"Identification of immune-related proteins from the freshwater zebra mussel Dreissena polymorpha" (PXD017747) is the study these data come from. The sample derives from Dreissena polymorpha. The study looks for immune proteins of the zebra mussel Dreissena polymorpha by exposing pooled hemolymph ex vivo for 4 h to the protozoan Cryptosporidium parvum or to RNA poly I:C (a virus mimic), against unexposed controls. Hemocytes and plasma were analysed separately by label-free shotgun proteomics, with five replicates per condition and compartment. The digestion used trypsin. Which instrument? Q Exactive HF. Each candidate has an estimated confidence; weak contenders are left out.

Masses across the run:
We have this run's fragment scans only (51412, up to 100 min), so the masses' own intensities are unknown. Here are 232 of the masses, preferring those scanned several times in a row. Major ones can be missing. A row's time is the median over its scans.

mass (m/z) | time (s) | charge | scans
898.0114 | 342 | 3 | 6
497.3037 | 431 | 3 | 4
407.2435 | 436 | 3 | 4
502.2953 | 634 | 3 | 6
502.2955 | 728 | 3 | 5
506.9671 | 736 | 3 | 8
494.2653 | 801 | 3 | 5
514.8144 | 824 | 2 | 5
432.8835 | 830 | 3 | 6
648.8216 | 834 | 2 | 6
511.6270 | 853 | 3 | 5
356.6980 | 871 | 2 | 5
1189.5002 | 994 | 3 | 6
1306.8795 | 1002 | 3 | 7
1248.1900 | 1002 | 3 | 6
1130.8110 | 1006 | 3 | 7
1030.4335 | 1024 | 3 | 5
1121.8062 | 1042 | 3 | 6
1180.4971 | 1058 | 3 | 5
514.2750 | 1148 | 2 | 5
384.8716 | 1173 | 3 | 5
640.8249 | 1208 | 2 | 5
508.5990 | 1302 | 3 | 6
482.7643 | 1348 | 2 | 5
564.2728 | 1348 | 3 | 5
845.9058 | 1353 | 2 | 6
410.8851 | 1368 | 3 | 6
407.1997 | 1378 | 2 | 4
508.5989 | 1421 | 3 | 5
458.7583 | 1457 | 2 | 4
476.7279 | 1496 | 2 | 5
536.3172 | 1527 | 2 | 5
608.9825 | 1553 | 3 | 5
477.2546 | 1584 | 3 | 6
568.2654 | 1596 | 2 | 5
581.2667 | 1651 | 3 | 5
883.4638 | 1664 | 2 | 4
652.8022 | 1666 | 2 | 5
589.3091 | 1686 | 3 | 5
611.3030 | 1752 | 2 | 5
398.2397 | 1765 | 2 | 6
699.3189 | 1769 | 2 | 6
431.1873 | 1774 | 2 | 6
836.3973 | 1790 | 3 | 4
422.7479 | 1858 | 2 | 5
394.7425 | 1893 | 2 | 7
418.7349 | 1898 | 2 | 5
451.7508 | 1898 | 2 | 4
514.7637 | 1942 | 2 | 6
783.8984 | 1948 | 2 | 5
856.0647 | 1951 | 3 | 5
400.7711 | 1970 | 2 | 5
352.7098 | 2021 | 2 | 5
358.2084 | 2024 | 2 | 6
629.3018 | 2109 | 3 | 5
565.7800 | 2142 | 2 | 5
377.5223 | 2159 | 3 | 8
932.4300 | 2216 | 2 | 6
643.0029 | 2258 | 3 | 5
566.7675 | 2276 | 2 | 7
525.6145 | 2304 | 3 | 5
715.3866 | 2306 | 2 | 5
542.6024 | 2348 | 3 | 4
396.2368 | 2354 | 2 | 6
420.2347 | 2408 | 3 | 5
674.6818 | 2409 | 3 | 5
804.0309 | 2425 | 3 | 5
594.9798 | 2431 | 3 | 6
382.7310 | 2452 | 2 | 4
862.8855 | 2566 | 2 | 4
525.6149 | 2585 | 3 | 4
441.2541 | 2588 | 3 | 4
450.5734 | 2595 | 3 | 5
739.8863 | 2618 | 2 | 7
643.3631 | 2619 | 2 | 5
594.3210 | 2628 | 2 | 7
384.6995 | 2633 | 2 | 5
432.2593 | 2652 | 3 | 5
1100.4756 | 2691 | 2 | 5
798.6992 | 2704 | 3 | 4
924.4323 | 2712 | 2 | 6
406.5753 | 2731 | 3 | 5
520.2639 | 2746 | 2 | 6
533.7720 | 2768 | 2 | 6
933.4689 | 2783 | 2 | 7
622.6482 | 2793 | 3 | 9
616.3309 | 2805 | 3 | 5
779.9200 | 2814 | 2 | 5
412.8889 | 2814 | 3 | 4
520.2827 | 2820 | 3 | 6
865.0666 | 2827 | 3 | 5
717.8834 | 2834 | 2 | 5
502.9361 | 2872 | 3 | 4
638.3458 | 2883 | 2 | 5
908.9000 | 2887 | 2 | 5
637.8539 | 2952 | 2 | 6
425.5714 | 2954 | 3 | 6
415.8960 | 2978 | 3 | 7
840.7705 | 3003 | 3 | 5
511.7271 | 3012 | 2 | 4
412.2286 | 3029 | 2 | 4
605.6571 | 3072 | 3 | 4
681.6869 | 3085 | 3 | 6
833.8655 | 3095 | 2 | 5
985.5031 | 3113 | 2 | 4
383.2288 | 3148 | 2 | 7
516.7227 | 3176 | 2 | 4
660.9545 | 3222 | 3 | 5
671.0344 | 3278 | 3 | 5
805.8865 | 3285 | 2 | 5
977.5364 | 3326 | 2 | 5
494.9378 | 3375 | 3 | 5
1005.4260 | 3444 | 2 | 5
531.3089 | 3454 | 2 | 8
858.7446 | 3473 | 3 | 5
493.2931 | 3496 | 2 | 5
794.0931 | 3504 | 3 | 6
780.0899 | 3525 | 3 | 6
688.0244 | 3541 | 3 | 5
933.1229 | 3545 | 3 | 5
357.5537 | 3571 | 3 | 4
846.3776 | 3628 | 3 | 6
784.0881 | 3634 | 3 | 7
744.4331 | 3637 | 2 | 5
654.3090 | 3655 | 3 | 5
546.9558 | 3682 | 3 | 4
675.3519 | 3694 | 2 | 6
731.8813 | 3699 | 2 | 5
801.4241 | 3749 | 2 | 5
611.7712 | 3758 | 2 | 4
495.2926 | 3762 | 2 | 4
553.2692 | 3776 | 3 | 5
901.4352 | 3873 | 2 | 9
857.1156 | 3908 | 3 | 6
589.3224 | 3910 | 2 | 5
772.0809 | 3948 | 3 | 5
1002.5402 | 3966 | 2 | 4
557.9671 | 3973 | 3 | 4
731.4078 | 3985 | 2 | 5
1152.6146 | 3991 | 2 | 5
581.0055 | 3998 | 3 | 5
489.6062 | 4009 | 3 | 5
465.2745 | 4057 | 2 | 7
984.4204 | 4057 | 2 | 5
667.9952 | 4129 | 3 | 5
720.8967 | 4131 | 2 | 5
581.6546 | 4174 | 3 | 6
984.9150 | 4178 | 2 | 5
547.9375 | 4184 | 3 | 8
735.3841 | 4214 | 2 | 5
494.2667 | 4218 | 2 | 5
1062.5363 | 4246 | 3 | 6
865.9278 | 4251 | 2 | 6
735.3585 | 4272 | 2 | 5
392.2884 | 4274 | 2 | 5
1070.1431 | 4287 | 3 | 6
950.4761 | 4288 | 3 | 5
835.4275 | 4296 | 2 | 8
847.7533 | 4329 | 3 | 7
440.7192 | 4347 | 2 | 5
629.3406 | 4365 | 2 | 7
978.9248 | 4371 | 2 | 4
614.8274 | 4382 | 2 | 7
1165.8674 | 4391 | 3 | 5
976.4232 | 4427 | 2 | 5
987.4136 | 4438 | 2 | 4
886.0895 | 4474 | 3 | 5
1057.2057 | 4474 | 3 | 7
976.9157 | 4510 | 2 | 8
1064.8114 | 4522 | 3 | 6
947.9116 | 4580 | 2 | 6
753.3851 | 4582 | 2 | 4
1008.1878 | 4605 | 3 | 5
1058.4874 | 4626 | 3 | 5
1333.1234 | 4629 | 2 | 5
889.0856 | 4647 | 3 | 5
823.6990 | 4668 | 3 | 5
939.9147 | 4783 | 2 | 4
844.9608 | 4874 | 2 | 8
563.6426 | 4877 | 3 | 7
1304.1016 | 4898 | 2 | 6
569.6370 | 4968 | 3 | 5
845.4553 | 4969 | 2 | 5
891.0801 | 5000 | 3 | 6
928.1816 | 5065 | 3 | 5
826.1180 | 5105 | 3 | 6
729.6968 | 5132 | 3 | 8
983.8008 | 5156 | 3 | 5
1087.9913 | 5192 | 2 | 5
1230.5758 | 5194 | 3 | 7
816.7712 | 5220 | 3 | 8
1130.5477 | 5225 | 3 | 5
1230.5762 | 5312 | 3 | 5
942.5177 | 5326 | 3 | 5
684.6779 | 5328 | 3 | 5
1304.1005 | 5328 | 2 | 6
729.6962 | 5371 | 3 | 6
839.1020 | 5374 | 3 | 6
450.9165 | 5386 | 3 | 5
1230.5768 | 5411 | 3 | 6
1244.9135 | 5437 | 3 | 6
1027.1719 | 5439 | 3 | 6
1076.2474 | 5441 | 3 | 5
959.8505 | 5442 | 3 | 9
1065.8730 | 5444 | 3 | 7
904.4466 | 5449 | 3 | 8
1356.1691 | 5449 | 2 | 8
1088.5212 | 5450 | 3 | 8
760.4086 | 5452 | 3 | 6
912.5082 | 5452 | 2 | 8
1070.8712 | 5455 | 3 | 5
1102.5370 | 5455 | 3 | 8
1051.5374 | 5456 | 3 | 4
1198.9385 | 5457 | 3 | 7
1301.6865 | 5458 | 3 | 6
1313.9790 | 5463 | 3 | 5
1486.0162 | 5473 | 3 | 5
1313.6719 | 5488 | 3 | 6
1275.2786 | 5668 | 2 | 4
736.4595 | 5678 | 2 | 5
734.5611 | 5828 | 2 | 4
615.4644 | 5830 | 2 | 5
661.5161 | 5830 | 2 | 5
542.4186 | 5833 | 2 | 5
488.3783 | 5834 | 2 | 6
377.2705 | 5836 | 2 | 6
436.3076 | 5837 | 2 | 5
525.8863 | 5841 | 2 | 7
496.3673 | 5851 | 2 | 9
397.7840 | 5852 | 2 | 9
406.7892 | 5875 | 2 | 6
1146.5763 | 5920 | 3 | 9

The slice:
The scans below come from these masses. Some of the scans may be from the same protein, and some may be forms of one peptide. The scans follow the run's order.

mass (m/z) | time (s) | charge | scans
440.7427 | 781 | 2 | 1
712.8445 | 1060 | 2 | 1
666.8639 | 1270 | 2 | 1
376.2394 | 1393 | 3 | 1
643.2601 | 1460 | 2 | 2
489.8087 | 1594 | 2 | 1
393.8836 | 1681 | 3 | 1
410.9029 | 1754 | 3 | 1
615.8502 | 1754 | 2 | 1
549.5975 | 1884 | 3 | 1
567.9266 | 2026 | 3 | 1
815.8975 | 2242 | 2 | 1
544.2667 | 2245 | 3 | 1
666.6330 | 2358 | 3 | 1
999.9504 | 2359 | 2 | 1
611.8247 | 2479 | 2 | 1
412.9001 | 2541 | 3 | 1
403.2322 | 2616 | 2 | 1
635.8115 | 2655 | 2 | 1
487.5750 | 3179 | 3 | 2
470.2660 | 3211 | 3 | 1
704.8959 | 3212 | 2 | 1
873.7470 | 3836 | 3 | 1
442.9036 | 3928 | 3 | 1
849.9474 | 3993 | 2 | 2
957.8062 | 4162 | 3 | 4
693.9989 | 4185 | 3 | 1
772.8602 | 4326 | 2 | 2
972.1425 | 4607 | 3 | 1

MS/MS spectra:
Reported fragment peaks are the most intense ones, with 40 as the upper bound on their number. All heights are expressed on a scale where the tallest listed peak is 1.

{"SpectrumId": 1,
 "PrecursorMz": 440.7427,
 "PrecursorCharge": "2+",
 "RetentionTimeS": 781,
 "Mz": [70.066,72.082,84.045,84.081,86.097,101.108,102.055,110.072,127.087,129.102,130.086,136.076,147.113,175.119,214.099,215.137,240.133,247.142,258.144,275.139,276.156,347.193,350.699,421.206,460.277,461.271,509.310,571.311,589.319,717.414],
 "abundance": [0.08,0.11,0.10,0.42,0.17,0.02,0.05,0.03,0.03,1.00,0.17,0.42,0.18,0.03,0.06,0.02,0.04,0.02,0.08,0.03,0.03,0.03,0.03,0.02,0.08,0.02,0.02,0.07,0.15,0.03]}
Peak assignments:
| m/z | ion |
|---|---|
| 84.045 | E-18 immonium |
| 84.081 | K-17 immonium |
| 86.097 | L/I immonium |
| 101.108 | K immonium |
| 102.055 | E immonium |
| 129.102 | y1-18 |
| 130.086 | y1-17 |
| 136.076 | Y immonium |
| 147.113 | y1 |
| 258.144 | y2-18 |
| 275.139 | b2-17 |
| 276.156 | y2 |
| 347.193 | y3 |
| 350.699 | y6-17^2 |
| 421.206 | b3 |
| 460.277 | y4 |
| 571.311 | y5-18 |
| 589.319 | y5 |
| 717.414 | y6 |
Best candidate: YKELAEK 99%

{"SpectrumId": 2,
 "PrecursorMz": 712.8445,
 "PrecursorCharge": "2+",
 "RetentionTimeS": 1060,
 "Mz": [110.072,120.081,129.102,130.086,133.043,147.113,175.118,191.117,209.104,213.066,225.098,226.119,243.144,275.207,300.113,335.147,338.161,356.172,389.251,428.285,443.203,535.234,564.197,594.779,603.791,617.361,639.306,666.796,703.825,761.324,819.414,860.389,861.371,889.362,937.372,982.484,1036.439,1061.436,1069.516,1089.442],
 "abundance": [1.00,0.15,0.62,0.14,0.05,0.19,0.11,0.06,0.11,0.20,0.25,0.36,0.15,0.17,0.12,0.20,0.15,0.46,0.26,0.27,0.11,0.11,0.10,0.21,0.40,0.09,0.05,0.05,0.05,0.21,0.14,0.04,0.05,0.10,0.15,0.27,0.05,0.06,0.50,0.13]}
Peak assignments:
| m/z | ion |
|---|---|
| 110.072 | H immonium |
| 120.081 | F immonium |
| 129.102 | y1-18 |
| 130.086 | y1-17 |
| 147.113 | y1 |
| 191.117 | a2 |
| 209.104 | internal AH |
| 225.098 | internal HS |
| 243.144 | internal NK |
| 275.207 | y2 |
| 338.161 | b3-18 |
| 356.172 | b3 |
| 389.251 | y3 |
| 443.203 | b4 |
| 594.779 | y10-18^2 |
| 603.791 | y10^2 |
| 617.361 | y5 |
| 639.306 | y11^2 |
| 819.414 | y7 |
| 937.372 | b8 |
| 982.484 | y8 |
| 1036.439 | b9 |
| 1069.516 | y9 |
Best candidate: FAHSYSDEVNKK 99%
Another precursor seems to contribute: SC[+57.0215]C[+57.0215]RVPEAEC[+57.0215]R (2+, m/z 712.30): y1 175.118, y2 335.147, y6 761.324, y7 860.389, b7 889.362, b9 1089.442

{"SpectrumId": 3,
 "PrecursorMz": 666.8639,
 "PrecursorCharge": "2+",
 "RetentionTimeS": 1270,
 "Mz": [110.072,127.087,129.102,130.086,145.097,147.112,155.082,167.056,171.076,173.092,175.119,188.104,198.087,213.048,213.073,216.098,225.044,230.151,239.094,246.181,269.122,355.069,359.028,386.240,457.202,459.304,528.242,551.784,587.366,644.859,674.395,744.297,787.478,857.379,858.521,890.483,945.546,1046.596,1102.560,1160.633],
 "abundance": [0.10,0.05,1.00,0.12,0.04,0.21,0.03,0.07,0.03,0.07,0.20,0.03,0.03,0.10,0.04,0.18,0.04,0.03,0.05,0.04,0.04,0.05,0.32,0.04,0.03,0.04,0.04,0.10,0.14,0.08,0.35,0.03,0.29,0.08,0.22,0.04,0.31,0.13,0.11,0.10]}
Peak assignments:
| m/z | ion |
|---|---|
| 145.097 | a2 |
| 155.082 | b2-18 |
| 173.092 | b2 |
| 175.119 | y1 |
| 188.104 | internal TN-28 |
| 198.087 | internal TN-18 |
| 216.098 | internal TN |
| 269.122 | b3-18 |
| 457.202 | b5-18 |
| 459.304 | y4 |
| 528.242 | b6-18 |
| 587.366 | y6 |
| 674.395 | y7 |
| 787.478 | y8 |
| 858.521 | y9 |
| 945.546 | y10 |
| 1046.596 | y11 |
| 1160.633 | y12 |
Best candidate: ATNTSALSGAGVKR 99%

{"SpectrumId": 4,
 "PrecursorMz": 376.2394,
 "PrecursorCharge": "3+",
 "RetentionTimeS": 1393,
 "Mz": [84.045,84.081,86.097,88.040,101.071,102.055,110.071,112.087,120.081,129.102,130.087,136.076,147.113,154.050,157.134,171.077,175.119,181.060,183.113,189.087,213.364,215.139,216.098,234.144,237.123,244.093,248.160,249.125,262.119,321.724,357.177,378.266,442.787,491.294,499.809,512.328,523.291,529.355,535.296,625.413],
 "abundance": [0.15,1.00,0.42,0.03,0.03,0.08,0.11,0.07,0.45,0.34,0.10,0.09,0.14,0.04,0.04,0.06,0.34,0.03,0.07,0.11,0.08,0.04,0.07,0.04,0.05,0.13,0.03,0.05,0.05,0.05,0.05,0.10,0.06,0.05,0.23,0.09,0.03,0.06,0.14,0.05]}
Peak assignments:
| m/z | ion |
|---|---|
| 84.045 | E-18 immonium |
| 84.081 | K-17 immonium |
| 86.097 | L/I immonium |
| 102.055 | E immonium |
| 112.087 | R-17 immonium |
| 175.119 | y1 |
| 321.724 | y5^2 |
| 357.177 | internal NEL |
| 378.266 | y6^2 |
| 442.787 | y7^2 |
| 491.294 | y8-17^2 |
| 499.809 | y8^2 |
| 512.328 | y4-17 |
| 529.355 | y4 |
| 625.413 | y5-17 |
Best candidate: KNELIVVRR 99%

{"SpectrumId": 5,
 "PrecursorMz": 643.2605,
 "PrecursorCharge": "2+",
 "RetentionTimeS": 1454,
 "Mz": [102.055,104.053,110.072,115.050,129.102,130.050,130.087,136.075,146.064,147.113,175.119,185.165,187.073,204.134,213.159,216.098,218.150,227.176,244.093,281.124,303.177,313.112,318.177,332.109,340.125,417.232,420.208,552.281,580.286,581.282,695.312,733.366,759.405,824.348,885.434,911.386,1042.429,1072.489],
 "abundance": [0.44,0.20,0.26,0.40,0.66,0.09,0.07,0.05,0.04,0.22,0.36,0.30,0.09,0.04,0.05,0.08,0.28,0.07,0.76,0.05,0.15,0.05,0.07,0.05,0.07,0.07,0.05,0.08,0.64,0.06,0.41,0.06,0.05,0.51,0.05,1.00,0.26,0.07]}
Peak assignments:
| m/z | ion |
|---|---|
| 102.055 | E immonium |
| 104.053 | M immonium |
| 115.050 | b2 |
| 136.075 | Y immonium |
| 175.119 | y1 |
| 187.073 | internal GE |
| 216.098 | a3 |
| 244.093 | b3 |
| 303.177 | y3 |
| 332.109 | internal SED |
| 580.286 | y5 |
| 695.312 | y6 |
| 824.348 | y7 |
| 911.386 | y8 |
| 1042.429 | y9 |
Best candidate: GGEMSEDYNGAR 99%

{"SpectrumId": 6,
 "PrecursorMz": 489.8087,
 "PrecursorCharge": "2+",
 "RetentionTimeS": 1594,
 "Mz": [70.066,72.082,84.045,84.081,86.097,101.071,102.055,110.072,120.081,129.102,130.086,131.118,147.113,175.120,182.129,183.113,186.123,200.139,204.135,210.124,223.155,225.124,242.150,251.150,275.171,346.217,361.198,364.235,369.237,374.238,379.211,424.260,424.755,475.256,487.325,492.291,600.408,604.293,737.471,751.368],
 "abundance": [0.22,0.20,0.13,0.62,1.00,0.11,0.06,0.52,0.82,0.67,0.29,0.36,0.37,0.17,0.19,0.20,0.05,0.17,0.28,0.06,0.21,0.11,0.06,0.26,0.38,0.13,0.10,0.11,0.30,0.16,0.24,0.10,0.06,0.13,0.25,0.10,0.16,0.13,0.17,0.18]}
Peak assignments:
| m/z | ion |
|---|---|
| 72.082 | V immonium |
| 84.045 | Q-17 immonium |
| 84.081 | K-17 immonium |
| 86.097 | L/I immonium |
| 101.071 | Q immonium |
| 110.072 | H immonium |
| 129.102 | y1-18 |
| 130.086 | y1-17 |
| 147.113 | y1 |
| 186.123 | y2-18 |
| 204.135 | y2 |
| 223.155 | internal HI-28 |
| 225.124 | b2-17 |
| 242.150 | b2 |
| 251.150 | internal HI |
| 275.171 | y3 |
| 361.198 | b3-18 |
| 364.235 | internal HII |
| 369.237 | y7^2 |
| 374.238 | y4 |
| 379.211 | b3 |
| 424.755 | y8-17^2 |
| 487.325 | y5 |
| 492.291 | b4 |
| 600.408 | y6 |
| 737.471 | y7 |
Best candidate: LQHIIVAGK 99%

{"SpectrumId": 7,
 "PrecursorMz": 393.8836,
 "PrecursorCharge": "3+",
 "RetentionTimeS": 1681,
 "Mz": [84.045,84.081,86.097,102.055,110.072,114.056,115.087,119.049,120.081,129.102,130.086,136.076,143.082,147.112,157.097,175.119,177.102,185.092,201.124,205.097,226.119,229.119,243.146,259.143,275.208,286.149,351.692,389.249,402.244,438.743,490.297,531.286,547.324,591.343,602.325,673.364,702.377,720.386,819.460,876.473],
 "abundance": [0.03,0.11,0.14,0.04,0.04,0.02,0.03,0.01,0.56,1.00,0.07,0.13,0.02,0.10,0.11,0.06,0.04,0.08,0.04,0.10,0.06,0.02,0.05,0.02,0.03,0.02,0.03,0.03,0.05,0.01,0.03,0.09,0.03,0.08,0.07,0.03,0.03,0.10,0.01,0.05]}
Peak assignments:
| m/z | ion |
|---|---|
| 84.045 | E-18 immonium |
| 84.081 | K-17 immonium |
| 102.055 | E immonium |
| 120.081 | F immonium |
| 129.102 | a2 |
| 130.086 | y1-17 |
| 147.112 | y1 |
| 157.097 | b2 |
| 177.102 | internal FG-28 |
| 201.124 | internal VE-28 |
| 205.097 | internal FG |
| 229.119 | internal VE |
| 243.146 | internal NK |
| 275.208 | y2 |
| 351.692 | y6-18^2 |
| 389.249 | y3 |
| 438.743 | y8^2 |
| 490.297 | y4 |
| 591.343 | y5 |
| 702.377 | y6-18 |
| 720.386 | y6 |
| 819.460 | y7 |
| 876.473 | y8 |
Best candidate: GVFGVETTNKK 99%

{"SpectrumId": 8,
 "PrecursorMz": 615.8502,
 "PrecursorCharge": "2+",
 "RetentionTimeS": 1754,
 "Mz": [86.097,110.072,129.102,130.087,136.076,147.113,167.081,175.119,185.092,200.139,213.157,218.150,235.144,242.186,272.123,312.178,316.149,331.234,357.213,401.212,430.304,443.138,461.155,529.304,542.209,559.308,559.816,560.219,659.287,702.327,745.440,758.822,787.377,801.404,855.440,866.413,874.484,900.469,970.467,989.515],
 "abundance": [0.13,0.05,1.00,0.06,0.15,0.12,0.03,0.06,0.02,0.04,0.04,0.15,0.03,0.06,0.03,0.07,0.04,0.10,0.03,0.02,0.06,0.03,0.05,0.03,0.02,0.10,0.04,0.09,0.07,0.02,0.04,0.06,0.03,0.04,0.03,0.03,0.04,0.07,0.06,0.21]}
Peak assignments:
| m/z | ion |
|---|---|
| 86.097 | L/I immonium |
| 129.102 | y1-18 |
| 130.087 | y1-17 |
| 147.113 | y1 |
| 200.139 | y2-18 |
| 218.150 | y2 |
| 242.186 | b2 |
| 316.149 | internal SEV |
| 331.234 | y3 |
| 357.213 | b3 |
| 430.304 | y4 |
| 461.155 | internal DESE |
| 559.308 | y10^2 |
| 702.327 | b6 |
| 745.440 | y7 |
| 801.404 | b7 |
| 874.484 | y8 |
| 900.469 | b8 |
| 989.515 | y9 |
Best candidate: LKDESEVVIAK 99%

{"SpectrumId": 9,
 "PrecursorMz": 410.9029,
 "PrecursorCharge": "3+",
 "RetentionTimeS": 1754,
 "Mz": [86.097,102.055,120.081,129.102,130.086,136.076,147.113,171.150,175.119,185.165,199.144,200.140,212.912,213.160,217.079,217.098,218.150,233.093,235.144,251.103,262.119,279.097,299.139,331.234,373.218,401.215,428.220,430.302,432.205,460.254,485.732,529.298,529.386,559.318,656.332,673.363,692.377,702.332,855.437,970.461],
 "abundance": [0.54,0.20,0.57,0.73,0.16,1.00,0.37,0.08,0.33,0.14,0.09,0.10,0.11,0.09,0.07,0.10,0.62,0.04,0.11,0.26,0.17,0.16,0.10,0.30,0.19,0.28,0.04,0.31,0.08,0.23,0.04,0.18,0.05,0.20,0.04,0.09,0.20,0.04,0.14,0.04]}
The same neutral mass as scan 8, at another charge and at about the same time. Shared peaks include that scan's b6, y1, y2, y3 and y4.
Peak assignments:
| m/z | ion |
|---|---|
| 86.097 | L/I immonium |
| 102.055 | E immonium |
| 129.102 | y1-18 |
| 130.086 | y1-17 |
| 147.113 | y1 |
| 200.140 | y2-18 |
| 218.150 | y2 |
| 331.234 | y3 |
| 430.302 | y4 |
| 702.332 | b6 |
Best candidate: LKDESEVVIAK 99%
Another precursor seems to contribute: VYDYYKPER (3+, m/z 411.54): y1 175.119, y3 401.215, y5 692.377, y6 855.437, y7 970.461

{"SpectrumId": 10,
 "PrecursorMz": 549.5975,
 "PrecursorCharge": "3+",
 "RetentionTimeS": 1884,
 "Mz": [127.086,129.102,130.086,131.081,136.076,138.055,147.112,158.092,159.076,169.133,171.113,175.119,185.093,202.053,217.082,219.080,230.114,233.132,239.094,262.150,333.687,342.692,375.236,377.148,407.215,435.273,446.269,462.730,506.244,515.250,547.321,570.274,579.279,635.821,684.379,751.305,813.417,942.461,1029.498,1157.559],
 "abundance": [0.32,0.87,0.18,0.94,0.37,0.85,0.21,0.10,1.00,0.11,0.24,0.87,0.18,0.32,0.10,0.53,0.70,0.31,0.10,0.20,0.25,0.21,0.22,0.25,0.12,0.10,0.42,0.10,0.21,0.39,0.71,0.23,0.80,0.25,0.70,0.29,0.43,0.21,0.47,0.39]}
Peak assignments:
| m/z | ion |
|---|---|
| 131.081 | a2 |
| 158.092 | y1-17 |
| 159.076 | b2 |
| 171.113 | internal LG |
| 175.119 | y1 |
| 217.082 | internal SE |
| 219.080 | internal AM[+15.9949] |
| 230.114 | b3 |
| 262.150 | y2 |
| 333.687 | y6-18^2 |
| 342.692 | y6^2 |
| 375.236 | y3 |
| 377.148 | b4 |
| 407.215 | y7^2 |
| 446.269 | y4 |
| 462.730 | y8-18^2 |
| 506.244 | y9-18^2 |
| 515.250 | y9^2 |
| 547.321 | y5 |
| 570.274 | y11-18^2 |
| 579.279 | y11^2 |
| 635.821 | y12^2 |
| 684.379 | y6 |
| 813.417 | y7 |
| 942.461 | y8 |
| 1029.498 | y9 |
| 1157.559 | y11 |
Best candidate: SAAM[+15.9949]LGASEEHTALSR 99%

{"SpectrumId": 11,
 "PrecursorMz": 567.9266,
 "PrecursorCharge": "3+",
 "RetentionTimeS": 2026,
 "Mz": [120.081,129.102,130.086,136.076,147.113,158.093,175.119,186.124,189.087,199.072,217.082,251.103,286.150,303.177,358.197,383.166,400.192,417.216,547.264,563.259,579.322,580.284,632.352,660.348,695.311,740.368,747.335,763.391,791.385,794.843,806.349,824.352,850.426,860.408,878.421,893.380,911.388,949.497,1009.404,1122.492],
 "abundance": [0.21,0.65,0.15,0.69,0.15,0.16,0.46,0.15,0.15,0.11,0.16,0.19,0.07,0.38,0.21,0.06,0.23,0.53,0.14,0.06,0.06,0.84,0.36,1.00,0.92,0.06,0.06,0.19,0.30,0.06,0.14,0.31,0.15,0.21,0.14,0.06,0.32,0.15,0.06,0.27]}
Compared with scan 5, this peptide measures about 416.25 Da heavier. Shared peaks include scan 5's y1, y3, y5, y6, y7 and y8. Moved by the same mass: that scan's b3 to 660.348 (b6 here).
Peak assignments:
| m/z | ion |
|---|---|
| 120.081 | F immonium |
| 136.076 | Y immonium |
| 158.093 | y1-17 |
| 175.119 | y1 |
| 189.087 | internal SE-28 |
| 199.072 | internal SE-18 |
| 217.082 | internal SE |
| 286.150 | y3-17 |
| 303.177 | y3 |
| 400.192 | y4-17 |
| 417.216 | y4 |
| 563.259 | y5-17 |
| 580.284 | y5 |
| 632.352 | a6 |
| 660.348 | b6 |
| 695.311 | y6 |
| 763.391 | a7 |
| 791.385 | b7 |
| 794.843 | y14^2 |
| 806.349 | y7-18 |
| 824.352 | y7 |
| 850.426 | a8 |
| 860.408 | b8-18 |
| 878.421 | b8 |
| 893.380 | y8-18 |
| 911.388 | y8 |
| 1122.492 | b10 |
Best candidate: IFRGGEMSEDYNGAR 99%

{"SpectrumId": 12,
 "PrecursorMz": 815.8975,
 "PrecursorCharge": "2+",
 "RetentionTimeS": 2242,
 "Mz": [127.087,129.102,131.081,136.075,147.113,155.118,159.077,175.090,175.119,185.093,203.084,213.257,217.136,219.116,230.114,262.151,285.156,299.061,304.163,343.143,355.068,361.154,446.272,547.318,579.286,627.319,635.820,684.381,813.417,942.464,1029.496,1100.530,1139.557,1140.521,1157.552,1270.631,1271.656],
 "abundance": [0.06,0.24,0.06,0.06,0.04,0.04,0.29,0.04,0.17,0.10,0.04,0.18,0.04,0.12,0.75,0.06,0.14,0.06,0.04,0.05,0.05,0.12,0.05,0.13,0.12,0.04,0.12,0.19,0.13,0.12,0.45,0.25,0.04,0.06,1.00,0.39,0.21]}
Relative to scan 10, the neutral mass is about 15.99 Da lighter. Shared peaks include scan 10's y5, y6, y7, y8, y9, y11, y11^2 and y12^2. Shifted by that mass: that scan's b4 to 361.154.
Peak assignments:
| m/z | ion |
|---|---|
| 131.081 | a2 |
| 159.077 | b2 |
| 175.090 | internal AM-28 |
| 175.119 | y1 |
| 203.084 | internal AM |
| 230.114 | b3 |
| 262.151 | y2 |
| 343.143 | b4-18 |
| 361.154 | b4 |
| 446.272 | y4 |
| 547.318 | y5 |
| 579.286 | y11^2 |
| 635.820 | y12^2 |
| 684.381 | y6 |
| 813.417 | y7 |
| 942.464 | y8 |
| 1029.496 | y9 |
| 1100.530 | y10 |
| 1140.521 | y11-17 |
| 1157.552 | y11 |
| 1270.631 | y12 |
Best candidate: SAAMLGASEEHTALSR 99%

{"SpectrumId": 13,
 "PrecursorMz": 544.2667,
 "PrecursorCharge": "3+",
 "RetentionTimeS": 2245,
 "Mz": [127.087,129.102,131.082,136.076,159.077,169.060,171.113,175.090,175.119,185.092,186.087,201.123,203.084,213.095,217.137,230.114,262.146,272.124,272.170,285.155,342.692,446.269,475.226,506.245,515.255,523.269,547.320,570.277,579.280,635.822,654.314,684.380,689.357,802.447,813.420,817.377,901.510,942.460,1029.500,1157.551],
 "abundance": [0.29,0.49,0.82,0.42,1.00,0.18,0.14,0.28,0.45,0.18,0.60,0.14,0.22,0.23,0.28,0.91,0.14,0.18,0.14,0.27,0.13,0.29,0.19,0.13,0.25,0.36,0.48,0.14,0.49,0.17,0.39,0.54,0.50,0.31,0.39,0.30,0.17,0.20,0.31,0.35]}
The same neutral mass as scan 12, in a different charge state and at about the same time. The peaks in common include that scan's y5, y6, y7, y8, y9, y11, y11^2 and y12^2.
Peak assignments:
| m/z | ion |
|---|---|
| 131.082 | a2 |
| 159.077 | b2 |
| 171.113 | internal LG |
| 175.090 | internal AM-28 |
| 175.119 | y1 |
| 201.123 | internal LS |
| 203.084 | internal AM |
| 230.114 | b3 |
| 342.692 | y6^2 |
| 446.269 | y4 |
| 506.245 | y9-18^2 |
| 515.255 | y9^2 |
| 547.320 | y5 |
| 570.277 | y11-18^2 |
| 579.280 | y11^2 |
| 635.822 | y12^2 |
| 684.380 | y6 |
| 813.420 | y7 |
| 942.460 | y8 |
| 1029.500 | y9 |
| 1157.551 | y11 |
Best candidate: SAAMLGASEEHTALSR 99%

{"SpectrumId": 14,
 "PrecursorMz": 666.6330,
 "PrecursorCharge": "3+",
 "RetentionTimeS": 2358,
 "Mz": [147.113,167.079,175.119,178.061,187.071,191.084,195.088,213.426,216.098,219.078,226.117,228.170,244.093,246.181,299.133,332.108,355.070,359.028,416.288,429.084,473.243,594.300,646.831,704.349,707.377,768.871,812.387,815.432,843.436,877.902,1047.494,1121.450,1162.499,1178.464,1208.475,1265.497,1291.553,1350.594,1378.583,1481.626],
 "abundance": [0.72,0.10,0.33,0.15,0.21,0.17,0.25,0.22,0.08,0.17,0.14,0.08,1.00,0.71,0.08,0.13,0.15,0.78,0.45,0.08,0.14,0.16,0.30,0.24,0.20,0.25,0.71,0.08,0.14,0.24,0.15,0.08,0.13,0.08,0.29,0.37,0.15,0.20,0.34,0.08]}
Peak assignments:
| m/z | ion |
|---|---|
| 147.113 | y1 |
| 187.071 | internal GE |
| 191.084 | internal MS-28 |
| 216.098 | a3 |
| 219.078 | internal MS |
| 228.170 | y2-18 |
| 244.093 | b3 |
| 246.181 | y2 |
| 332.108 | internal SED |
| 416.288 | y4 |
| 646.831 | y12^2 |
| 704.349 | y13^2 |
| 768.871 | y14^2 |
| 812.387 | y15^2 |
| 877.902 | y16^2 |
Best candidate: GGEMSEDYNGAREADGIVK 90%

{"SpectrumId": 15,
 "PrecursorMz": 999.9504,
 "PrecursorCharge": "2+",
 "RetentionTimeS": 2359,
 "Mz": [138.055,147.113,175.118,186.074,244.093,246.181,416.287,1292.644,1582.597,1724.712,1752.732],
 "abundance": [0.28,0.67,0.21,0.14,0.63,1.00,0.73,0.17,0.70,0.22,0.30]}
Peak assignments:
| m/z | ion |
|---|---|
| 147.113 | y1 |
| 244.093 | b3 |
| 246.181 | y2 |
| 416.287 | y4 |
| 1582.597 | b15 |
Best candidate: GGEMSEDYNGAREADGIVK isolated at M+1 90%

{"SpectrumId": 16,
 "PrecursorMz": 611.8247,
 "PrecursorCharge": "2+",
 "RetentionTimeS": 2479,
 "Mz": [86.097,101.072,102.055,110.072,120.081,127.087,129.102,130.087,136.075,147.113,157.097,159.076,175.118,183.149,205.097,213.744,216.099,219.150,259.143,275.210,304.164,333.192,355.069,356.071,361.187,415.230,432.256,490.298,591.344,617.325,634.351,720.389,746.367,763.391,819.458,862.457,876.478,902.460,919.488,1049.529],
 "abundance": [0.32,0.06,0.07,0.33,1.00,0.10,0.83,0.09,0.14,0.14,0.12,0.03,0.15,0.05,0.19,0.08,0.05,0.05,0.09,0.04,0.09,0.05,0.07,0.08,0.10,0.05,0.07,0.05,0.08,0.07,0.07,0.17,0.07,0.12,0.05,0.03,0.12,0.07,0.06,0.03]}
Peak assignments:
| m/z | ion |
|---|---|
| 102.055 | E immonium |
| 120.081 | F immonium |
| 129.102 | a2 |
| 130.087 | y1-17 |
| 147.113 | y1 |
| 157.097 | b2 |
| 205.097 | internal FG |
| 216.099 | internal TN |
| 304.164 | b3 |
| 333.192 | a4 |
| 361.187 | b4 |
| 415.230 | y3-17 |
| 432.256 | y3 |
| 617.325 | y5-17 |
| 634.351 | y5 |
| 746.367 | y6-17 |
| 763.391 | y6 |
| 862.457 | y7 |
| 902.460 | y8-17 |
| 919.488 | y8 |
| 1049.529 | y9-17 |
Best candidate: GVFGVETTNK[+43.0058]K 45%

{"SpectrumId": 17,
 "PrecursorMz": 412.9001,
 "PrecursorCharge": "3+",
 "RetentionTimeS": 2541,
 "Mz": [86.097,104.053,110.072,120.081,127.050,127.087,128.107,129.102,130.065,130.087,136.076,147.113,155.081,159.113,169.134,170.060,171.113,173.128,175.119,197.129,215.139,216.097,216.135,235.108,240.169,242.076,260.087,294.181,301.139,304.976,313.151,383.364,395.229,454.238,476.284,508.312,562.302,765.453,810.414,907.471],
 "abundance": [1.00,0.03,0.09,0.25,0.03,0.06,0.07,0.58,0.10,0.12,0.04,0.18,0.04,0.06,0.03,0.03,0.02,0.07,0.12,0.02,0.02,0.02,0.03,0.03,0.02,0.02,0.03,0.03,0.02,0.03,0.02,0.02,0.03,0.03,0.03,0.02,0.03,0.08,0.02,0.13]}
Peak assignments:
| m/z | ion |
|---|---|
| 86.097 | L/I immonium |
| 120.081 | F immonium |
| 129.102 | y1-18 |
| 130.087 | y1-17 |
| 147.113 | y1 |
| 171.113 | b2 |
| 197.129 | internal IT-18 |
| 215.139 | internal IT |
| 242.076 | internal GDS-18 |
| 260.087 | internal GDS |
| 294.181 | y2 |
| 395.229 | y3 |
| 476.284 | y8^2 |
| 508.312 | y4 |
| 562.302 | y10^2 |
| 765.453 | y6 |
Best candidate: IGDSVEKITFK 99%

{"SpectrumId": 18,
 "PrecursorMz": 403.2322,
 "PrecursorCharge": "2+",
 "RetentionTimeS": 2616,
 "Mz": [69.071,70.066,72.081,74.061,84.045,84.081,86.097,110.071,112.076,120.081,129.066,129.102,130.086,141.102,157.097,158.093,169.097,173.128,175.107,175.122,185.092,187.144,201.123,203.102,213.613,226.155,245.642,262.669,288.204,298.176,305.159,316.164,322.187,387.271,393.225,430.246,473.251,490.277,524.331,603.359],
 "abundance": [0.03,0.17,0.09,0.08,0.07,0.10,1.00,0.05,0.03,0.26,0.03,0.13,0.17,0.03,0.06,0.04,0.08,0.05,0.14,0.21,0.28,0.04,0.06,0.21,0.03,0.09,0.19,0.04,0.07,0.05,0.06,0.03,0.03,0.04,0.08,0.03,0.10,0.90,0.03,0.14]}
Peak assignments:
| m/z | ion |
|---|---|
| 70.066 | P immonium |
| 74.061 | a1 |
| 86.097 | L/I immonium |
| 120.081 | F immonium |
| 141.102 | internal PA-28 |
| 158.093 | y1-17 |
| 169.097 | internal PA |
| 175.107 | a2 |
| 185.092 | b2-18 |
| 203.102 | b2 |
| 245.642 | y4^2 |
| 298.176 | b3-18 |
| 305.159 | y2-17 |
| 316.164 | internal PAF |
| 322.187 | y2 |
| 393.225 | y3 |
| 473.251 | y4-17 |
| 490.277 | y4 |
| 603.359 | y5 |
Best candidate: TTIPAFR 99%

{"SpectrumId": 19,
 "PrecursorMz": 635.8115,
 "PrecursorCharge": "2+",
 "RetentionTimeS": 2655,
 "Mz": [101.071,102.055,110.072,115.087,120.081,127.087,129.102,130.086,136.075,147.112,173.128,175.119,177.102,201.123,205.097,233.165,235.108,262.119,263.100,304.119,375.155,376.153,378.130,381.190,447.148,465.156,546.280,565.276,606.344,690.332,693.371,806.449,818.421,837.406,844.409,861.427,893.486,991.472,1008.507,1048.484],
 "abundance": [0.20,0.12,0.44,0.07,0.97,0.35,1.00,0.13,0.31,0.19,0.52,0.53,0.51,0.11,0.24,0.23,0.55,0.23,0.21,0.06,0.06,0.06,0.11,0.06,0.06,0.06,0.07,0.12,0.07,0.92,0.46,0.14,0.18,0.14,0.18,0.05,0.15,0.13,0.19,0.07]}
Peak assignments:
| m/z | ion |
|---|---|
| 120.081 | F immonium |
| 129.102 | y1-18 |
| 130.086 | y1-17 |
| 147.112 | y1 |
| 235.108 | a2 |
| 263.100 | b2 |
| 378.130 | b3 |
| 447.148 | b4-18 |
| 465.156 | b4 |
| 606.344 | y5 |
| 693.371 | y6 |
| 806.449 | y7 |
| 893.486 | y8 |
| 991.472 | y9-17 |
| 1008.507 | y9 |
Best candidate: DFDSISATMRK 99%

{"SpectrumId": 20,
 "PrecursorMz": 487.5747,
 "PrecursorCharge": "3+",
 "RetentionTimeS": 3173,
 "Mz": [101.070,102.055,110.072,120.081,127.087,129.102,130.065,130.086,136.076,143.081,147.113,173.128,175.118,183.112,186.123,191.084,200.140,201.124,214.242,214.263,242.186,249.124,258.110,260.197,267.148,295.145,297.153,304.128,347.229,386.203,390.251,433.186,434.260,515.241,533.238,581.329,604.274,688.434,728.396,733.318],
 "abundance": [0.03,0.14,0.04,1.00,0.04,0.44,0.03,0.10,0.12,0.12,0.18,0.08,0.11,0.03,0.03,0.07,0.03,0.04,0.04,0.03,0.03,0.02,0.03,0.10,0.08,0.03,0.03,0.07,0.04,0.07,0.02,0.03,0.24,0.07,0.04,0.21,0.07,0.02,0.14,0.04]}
Peak assignments:
| m/z | ion |
|---|---|
| 102.055 | E immonium |
| 120.081 | F immonium |
| 129.102 | y1-18 |
| 130.086 | y1-17 |
| 147.113 | y1 |
| 173.128 | internal SI-28 |
| 183.112 | internal SI-18 |
| 186.123 | internal KG |
| 191.084 | a2 |
| 201.124 | internal SI |
| 242.186 | y2-18 |
| 258.110 | internal GEA |
| 260.197 | y2 |
| 267.148 | internal FF-28 |
| 295.145 | internal FF |
| 347.229 | y3 |
| 386.203 | internal KGEA |
| 434.260 | y4 |
| 533.238 | b5 |
| 581.329 | y5 |
| 604.274 | b6 |
| 728.396 | y6 |
| 733.318 | b7 |
Best candidate: SMKGEAEFFSSIK 99%

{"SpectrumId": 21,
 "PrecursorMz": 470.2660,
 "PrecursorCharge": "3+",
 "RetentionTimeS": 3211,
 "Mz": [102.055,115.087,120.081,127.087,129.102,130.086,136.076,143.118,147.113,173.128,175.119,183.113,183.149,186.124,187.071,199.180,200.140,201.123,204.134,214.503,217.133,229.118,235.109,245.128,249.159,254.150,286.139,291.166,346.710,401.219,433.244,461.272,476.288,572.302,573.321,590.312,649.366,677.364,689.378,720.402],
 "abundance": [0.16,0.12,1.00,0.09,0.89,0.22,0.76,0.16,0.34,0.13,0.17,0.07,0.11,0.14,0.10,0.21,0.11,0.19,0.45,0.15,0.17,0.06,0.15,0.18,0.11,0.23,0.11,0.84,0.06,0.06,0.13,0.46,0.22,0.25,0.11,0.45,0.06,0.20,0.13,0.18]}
Peak assignments:
| m/z | ion |
|---|---|
| 102.055 | E immonium |
| 120.081 | F immonium |
| 129.102 | y1-18 |
| 130.086 | y1-17 |
| 136.076 | Y immonium |
| 147.113 | y1 |
| 173.128 | internal IS-28 |
| 183.113 | b2-17 |
| 186.124 | y2-18 |
| 187.071 | internal EG |
| 200.140 | b2 |
| 201.123 | internal IS |
| 204.134 | y2 |
| 217.133 | internal PF-28 |
| 229.118 | internal VE |
| 245.128 | internal PF |
| 286.139 | internal VEG |
| 291.166 | y3 |
| 461.272 | y5 |
| 476.288 | b4 |
| 572.302 | y6-18 |
| 590.312 | y6 |
| 689.378 | y7 |
| 720.402 | b6 |
Best candidate: AKIYPFVEGISGK 99%

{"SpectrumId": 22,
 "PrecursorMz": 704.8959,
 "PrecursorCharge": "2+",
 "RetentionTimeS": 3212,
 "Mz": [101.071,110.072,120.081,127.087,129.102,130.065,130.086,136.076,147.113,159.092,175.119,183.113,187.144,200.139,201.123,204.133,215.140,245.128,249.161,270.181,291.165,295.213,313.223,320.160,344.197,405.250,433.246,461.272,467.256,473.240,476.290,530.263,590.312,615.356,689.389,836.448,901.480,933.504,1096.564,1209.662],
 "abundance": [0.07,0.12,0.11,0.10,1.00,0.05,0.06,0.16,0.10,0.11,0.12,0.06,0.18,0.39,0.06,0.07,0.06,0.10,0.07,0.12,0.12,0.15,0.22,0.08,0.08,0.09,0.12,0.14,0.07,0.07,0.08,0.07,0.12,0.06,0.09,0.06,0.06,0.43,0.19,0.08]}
The same neutral mass as scan 21, at another charge and at about the same time. Shared peaks include scan 21's b2, b4, y1, y2, y3, y5, y6 and y7.
Peak assignments:
| m/z | ion |
|---|---|
| 120.081 | F immonium |
| 129.102 | y1-18 |
| 130.086 | y1-17 |
| 136.076 | Y immonium |
| 147.113 | y1 |
| 183.113 | b2-17 |
| 200.139 | b2 |
| 201.123 | internal IS |
| 204.133 | y2 |
| 245.128 | internal PF |
| 291.165 | y3 |
| 295.213 | b3-18 |
| 313.223 | b3 |
| 344.197 | internal PFV |
| 405.250 | internal KIY |
| 461.272 | y5 |
| 467.256 | y9^2 |
| 473.240 | internal PFVE |
| 476.290 | b4 |
| 530.263 | internal PFVEG |
| 590.312 | y6 |
| 689.389 | y7 |
| 836.448 | y8 |
| 933.504 | y9 |
| 1096.564 | y10 |
| 1209.662 | y11 |
Best candidate: AKIYPFVEGISGK 99%

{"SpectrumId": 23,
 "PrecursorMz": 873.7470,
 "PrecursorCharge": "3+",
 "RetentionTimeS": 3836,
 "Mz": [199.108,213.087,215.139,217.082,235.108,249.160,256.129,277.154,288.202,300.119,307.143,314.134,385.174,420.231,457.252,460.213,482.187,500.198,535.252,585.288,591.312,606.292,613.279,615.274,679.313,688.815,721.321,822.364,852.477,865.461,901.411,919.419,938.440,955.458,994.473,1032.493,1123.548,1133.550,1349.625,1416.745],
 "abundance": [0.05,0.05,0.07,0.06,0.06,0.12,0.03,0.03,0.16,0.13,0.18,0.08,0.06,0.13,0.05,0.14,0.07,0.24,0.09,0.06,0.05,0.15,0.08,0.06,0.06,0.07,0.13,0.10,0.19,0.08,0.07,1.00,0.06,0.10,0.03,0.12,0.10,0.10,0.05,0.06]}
Peak assignments:
| m/z | ion |
|---|---|
| 199.108 | internal PT |
| 215.139 | internal TL |
| 217.082 | internal SE |
| 235.108 | internal AY |
| 249.160 | a2 |
| 256.129 | internal SPA |
| 277.154 | b2 |
| 307.143 | y2 |
| 314.134 | internal PTD |
| 385.174 | internal PTDA |
| 420.231 | y3 |
| 460.213 | y8^2 |
| 500.198 | internal PTDAD |
| 535.252 | y4 |
| 591.312 | b5 |
| 606.292 | y5 |
| 613.279 | internal PTDADL |
| 721.321 | y6 |
| 822.364 | y7 |
| 901.411 | y8-18 |
| 919.419 | y8 |
| 955.458 | b8 |
| 1032.493 | y9 |
| 1123.548 | b10 |
| 1133.550 | y10 |
| 1349.625 | y12 |
Best candidate: YLKDAYNSPAFSETLPTDADLC[+57.0215]K 99%

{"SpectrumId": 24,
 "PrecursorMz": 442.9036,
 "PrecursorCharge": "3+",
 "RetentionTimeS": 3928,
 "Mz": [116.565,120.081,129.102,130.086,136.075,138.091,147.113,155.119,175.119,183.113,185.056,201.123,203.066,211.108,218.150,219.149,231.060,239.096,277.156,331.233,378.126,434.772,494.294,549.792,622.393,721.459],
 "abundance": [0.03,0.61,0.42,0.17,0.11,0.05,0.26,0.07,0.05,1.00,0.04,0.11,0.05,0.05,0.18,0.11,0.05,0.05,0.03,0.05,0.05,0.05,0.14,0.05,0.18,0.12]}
Peak assignments:
| m/z | ion |
|---|---|
| 120.081 | F immonium |
| 129.102 | y1-18 |
| 130.086 | y1-17 |
| 136.075 | Y immonium |
| 147.113 | y1 |
| 201.123 | a2 |
| 203.066 | internal DD-28 |
| 211.108 | b2-18 |
| 218.150 | y2 |
| 231.060 | internal DD |
| 277.156 | internal YL |
| 331.233 | y3 |
| 378.126 | internal DDF |
| 434.772 | y7^2 |
| 494.294 | y4 |
| 549.792 | y9^2 |
| 622.393 | y5 |
| 721.459 | y6 |
Best candidate: EVDDFVKYLAK 99%

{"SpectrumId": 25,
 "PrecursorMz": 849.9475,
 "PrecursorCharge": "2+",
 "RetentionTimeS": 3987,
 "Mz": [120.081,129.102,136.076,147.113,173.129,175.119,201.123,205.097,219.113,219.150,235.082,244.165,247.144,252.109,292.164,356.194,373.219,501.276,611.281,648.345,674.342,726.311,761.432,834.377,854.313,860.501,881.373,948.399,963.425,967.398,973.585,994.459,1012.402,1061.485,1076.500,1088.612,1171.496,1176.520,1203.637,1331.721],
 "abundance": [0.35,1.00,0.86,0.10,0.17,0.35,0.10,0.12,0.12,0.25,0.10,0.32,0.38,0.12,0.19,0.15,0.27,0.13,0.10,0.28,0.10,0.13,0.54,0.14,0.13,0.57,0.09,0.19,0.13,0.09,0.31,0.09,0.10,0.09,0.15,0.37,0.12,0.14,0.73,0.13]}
Peak assignments:
| m/z | ion |
|---|---|
| 120.081 | F immonium |
| 136.076 | Y immonium |
| 175.119 | y1 |
| 205.097 | b2 |
| 292.164 | internal YK |
| 356.194 | y3-17 |
| 373.219 | y3 |
| 501.276 | y4 |
| 611.281 | b5 |
| 648.345 | y5 |
| 726.311 | b6 |
| 761.432 | y6 |
| 860.501 | y7 |
| 973.585 | y8 |
| 1088.612 | y9 |
| 1203.637 | y10 |
| 1331.721 | y11 |
Best candidate: FGYKDDIVLFQPTR 99%

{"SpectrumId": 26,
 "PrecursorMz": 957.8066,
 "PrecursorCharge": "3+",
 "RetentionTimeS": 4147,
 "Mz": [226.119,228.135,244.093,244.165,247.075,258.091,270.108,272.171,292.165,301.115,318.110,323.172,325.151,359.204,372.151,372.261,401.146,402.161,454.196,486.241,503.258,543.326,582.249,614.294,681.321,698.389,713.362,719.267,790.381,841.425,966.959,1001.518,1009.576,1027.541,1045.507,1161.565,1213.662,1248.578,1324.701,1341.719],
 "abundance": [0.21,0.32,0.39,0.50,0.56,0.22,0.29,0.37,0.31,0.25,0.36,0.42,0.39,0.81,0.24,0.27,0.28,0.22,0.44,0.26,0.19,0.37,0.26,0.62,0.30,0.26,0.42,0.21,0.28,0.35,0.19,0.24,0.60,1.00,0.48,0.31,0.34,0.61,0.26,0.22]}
Peak assignments:
| m/z | ion |
|---|---|
| 244.165 | y2 |
| 247.075 | b2 |
| 301.115 | internal AND |
| 318.110 | b3 |
| 323.172 | internal PPQ |
| 372.261 | y3 |
| 401.146 | b4-18 |
| 402.161 | internal TAND |
| 614.294 | internal PPQYQ |
| 698.389 | y5 |
| 713.362 | internal PPQYQV |
| 719.267 | b7 |
| 1009.576 | y8 |
| 1027.541 | y17^2 |
| 1213.662 | y10 |
| 1324.701 | y11-17 |
| 1341.719 | y11 |
Best candidate: MDATANDVPPQYQVQGFPTIYYKPK 90%

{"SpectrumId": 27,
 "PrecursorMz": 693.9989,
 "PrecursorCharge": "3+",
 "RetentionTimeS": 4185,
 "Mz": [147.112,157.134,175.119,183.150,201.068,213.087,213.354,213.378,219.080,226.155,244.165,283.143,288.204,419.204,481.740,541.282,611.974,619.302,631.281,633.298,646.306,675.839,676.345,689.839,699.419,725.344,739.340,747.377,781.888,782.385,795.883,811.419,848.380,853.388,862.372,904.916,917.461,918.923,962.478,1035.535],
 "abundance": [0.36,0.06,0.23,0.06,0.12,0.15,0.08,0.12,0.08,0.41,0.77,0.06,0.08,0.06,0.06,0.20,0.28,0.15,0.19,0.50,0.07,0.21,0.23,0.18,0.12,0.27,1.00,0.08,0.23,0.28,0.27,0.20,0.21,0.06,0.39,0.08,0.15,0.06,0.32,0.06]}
Peak assignments:
| m/z | ion |
|---|---|
| 147.112 | y1 |
| 219.080 | a2 |
| 226.155 | y2-18 |
| 244.165 | y2 |
| 419.204 | internal DFR |
| 611.974 | y15^3 |
| 631.281 | internal PDFRD |
| 811.419 | y13^2 |
| 862.372 | b14^2 |
| 917.461 | y15^2 |
Best candidate: MDPDFRDFLERDGELPK 90%

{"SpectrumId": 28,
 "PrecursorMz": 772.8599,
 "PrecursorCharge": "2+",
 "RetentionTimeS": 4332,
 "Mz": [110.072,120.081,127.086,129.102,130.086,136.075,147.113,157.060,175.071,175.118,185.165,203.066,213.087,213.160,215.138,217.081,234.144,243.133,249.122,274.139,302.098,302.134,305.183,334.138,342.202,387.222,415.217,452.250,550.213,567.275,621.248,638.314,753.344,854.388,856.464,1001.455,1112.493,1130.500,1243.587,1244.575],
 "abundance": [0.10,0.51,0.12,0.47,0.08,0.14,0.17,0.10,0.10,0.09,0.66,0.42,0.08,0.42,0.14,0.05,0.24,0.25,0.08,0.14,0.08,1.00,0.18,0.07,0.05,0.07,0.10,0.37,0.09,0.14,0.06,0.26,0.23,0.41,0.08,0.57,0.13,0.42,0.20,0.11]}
Peak assignments:
| m/z | ion |
|---|---|
| 120.081 | F immonium |
| 129.102 | y1-18 |
| 130.086 | y1-17 |
| 147.113 | y1 |
| 175.071 | a2 |
| 185.165 | internal VL-28 |
| 203.066 | b2 |
| 213.160 | internal VL |
| 215.138 | internal LE-28 |
| 217.081 | internal TD |
| 234.144 | y2 |
| 243.133 | internal LE |
| 249.122 | internal FT |
| 274.139 | a3 |
| 302.098 | internal DAD |
| 302.134 | b3 |
| 305.183 | y3 |
| 334.138 | internal ADF |
| 342.202 | internal VLE |
| 387.222 | a4 |
| 415.217 | b4 |
| 452.250 | y4 |
| 567.275 | y5 |
| 638.314 | y6 |
| 753.344 | y7 |
| 854.388 | y8 |
| 1001.455 | y9 |
| 1112.493 | y10-18 |
| 1130.500 | y10 |
| 1243.587 | y11 |
Best candidate: SDVLEFTDADFASK 99%

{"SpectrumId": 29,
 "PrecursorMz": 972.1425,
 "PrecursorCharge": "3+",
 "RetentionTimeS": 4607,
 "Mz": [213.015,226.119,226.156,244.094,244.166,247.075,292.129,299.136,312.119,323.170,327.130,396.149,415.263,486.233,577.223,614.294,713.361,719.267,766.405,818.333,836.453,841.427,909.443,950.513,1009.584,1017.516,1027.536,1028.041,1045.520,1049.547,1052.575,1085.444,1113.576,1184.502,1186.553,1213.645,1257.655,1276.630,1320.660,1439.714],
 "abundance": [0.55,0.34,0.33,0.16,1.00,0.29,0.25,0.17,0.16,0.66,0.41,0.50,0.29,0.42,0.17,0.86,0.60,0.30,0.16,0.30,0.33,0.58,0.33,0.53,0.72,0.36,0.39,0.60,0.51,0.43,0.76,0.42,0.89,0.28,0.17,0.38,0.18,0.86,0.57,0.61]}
Peak assignments:
| m/z | ion |
|---|---|
| 226.156 | y2-18 |
| 244.166 | y2 |
| 247.075 | b2 |
| 415.263 | y3 |
| 719.267 | b7 |
| 818.333 | b8 |
| 1052.575 | y8 |
Best candidate: MDATANDVPPQYQVQGFPTIYYK[+43.0058]PK 25%

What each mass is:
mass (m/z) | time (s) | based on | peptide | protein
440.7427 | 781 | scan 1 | YKELAEK | Protein disulfide-isomerase (A0A9D4QRL5)
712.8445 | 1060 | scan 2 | FAHSYSDEVNKK | Protein disulfide-isomerase (A0A9D4QRL5)
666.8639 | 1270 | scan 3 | ATNTSALSGAGVKR | Sorting nexin-2 (A0A9D4LGF3)
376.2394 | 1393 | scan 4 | KNELIVVRR | Sorting nexin-2 (A0A9D4LGF3)
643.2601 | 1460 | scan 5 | GGEMSEDYNGAR | Protein disulfide-isomerase (A0A9D4QRL5)
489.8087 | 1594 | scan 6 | LQHIIVAGK | Chloride intracellular channel (A0A9D4D3I0)
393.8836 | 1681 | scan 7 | GVFGVETTNKK | Chloride intracellular channel (A0A9D4D3I0)
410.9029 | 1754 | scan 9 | LKDESEVVIAK | Protein disulfide-isomerase (A0A9D4QRL5)
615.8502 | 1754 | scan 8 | LKDESEVVIAK | Protein disulfide-isomerase (A0A9D4QRL5)
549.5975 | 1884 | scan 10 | SAAM[+15.9949]LGASEEHTALSR | Sorting nexin-2 (A0A9D4LGF3)
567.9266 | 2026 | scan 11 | IFRGGEMSEDYNGAR | Protein disulfide-isomerase (A0A9D4QRL5)
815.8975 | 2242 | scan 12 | SAAMLGASEEHTALSR | Sorting nexin-2 (A0A9D4LGF3)
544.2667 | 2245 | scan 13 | SAAMLGASEEHTALSR | Sorting nexin-2 (A0A9D4LGF3)
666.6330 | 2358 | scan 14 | GGEMSEDYNGAREADGIVK | Protein disulfide-isomerase (A0A9D4QRL5)
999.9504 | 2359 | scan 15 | GGEMSEDYNGAREADGIVK isolated at M+1 | Protein disulfide-isomerase (A0A9D4QRL5)
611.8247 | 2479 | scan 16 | GVFGVETTNK[+43.0058]K (only a guess) | Chloride intracellular channel (A0A9D4D3I0), if the peptide is right
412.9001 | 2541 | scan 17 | IGDSVEKITFK | Sorting nexin-2 (A0A9D4LGF3)
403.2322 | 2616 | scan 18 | TTIPAFR | Sorting nexin-2 (A0A9D4LGF3)
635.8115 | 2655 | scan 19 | DFDSISATMRK | Sorting nexin-2 (A0A9D4LGF3)
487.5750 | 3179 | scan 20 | SMKGEAEFFSSIK | Uncharacterized protein (A0A9D4IPF3)
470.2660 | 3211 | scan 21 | AKIYPFVEGISGK | Chloride intracellular channel (A0A9D4D3I0)
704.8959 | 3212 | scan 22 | AKIYPFVEGISGK | Chloride intracellular channel (A0A9D4D3I0)
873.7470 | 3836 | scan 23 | YLKDAYNSPAFSETLPTDADLC[+57.0215]K | Chloride intracellular channel (A0A9D4D3I0)
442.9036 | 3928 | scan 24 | EVDDFVKYLAK | Protein disulfide-isomerase (A0A9D4QRL5)
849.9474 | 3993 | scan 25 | FGYKDDIVLFQPTR | Protein disulfide-isomerase (A0A9D4QRL5)
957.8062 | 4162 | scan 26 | MDATANDVPPQYQVQGFPTIYYKPK | Protein disulfide-isomerase (A0A9D4QRL5)
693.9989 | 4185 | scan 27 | MDPDFRDFLERDGELPK | Sorting nexin-2 (A0A9D4LGF3)
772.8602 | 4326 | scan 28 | SDVLEFTDADFASK | Protein disulfide-isomerase (A0A9D4QRL5)
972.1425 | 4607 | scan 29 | MDATANDVPPQYQVQGFPTIYYK[+43.0058]PK (only a guess) | Protein disulfide-isomerase (A0A9D4QRL5), if the peptide is right

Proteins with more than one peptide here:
- Scans 1, 2, 5, 8, 9, 11, 14, 15, 24, 25, 26 and 28: 10 peptides of Protein disulfide-isomerase (DPMN_114495, A0A9D4QRL5). These scans cover residues 17-30, 97-118, 175-200, 401-443 and 455-465 of its 488 residues. Scan 29 may belong here too.
- Scans 3, 4, 10, 12, 13, 17, 18, 19 and 27: 7 peptides of Sorting nexin-2 (DPMN_100729, A0A9D4LGF3). These scans cover residues 167-182, 253-283, 288-298, 347-362 and 463-473 of its 519 residues.
- Scans 6, 7, 21, 22 and 23: 4 peptides of Chloride intracellular channel (DPMN_043868, A0A9D4D3I0). These scans cover residues 82-94, 195-203, 220-242 and 263-273 of its 303 residues. Scan 16 may belong here too.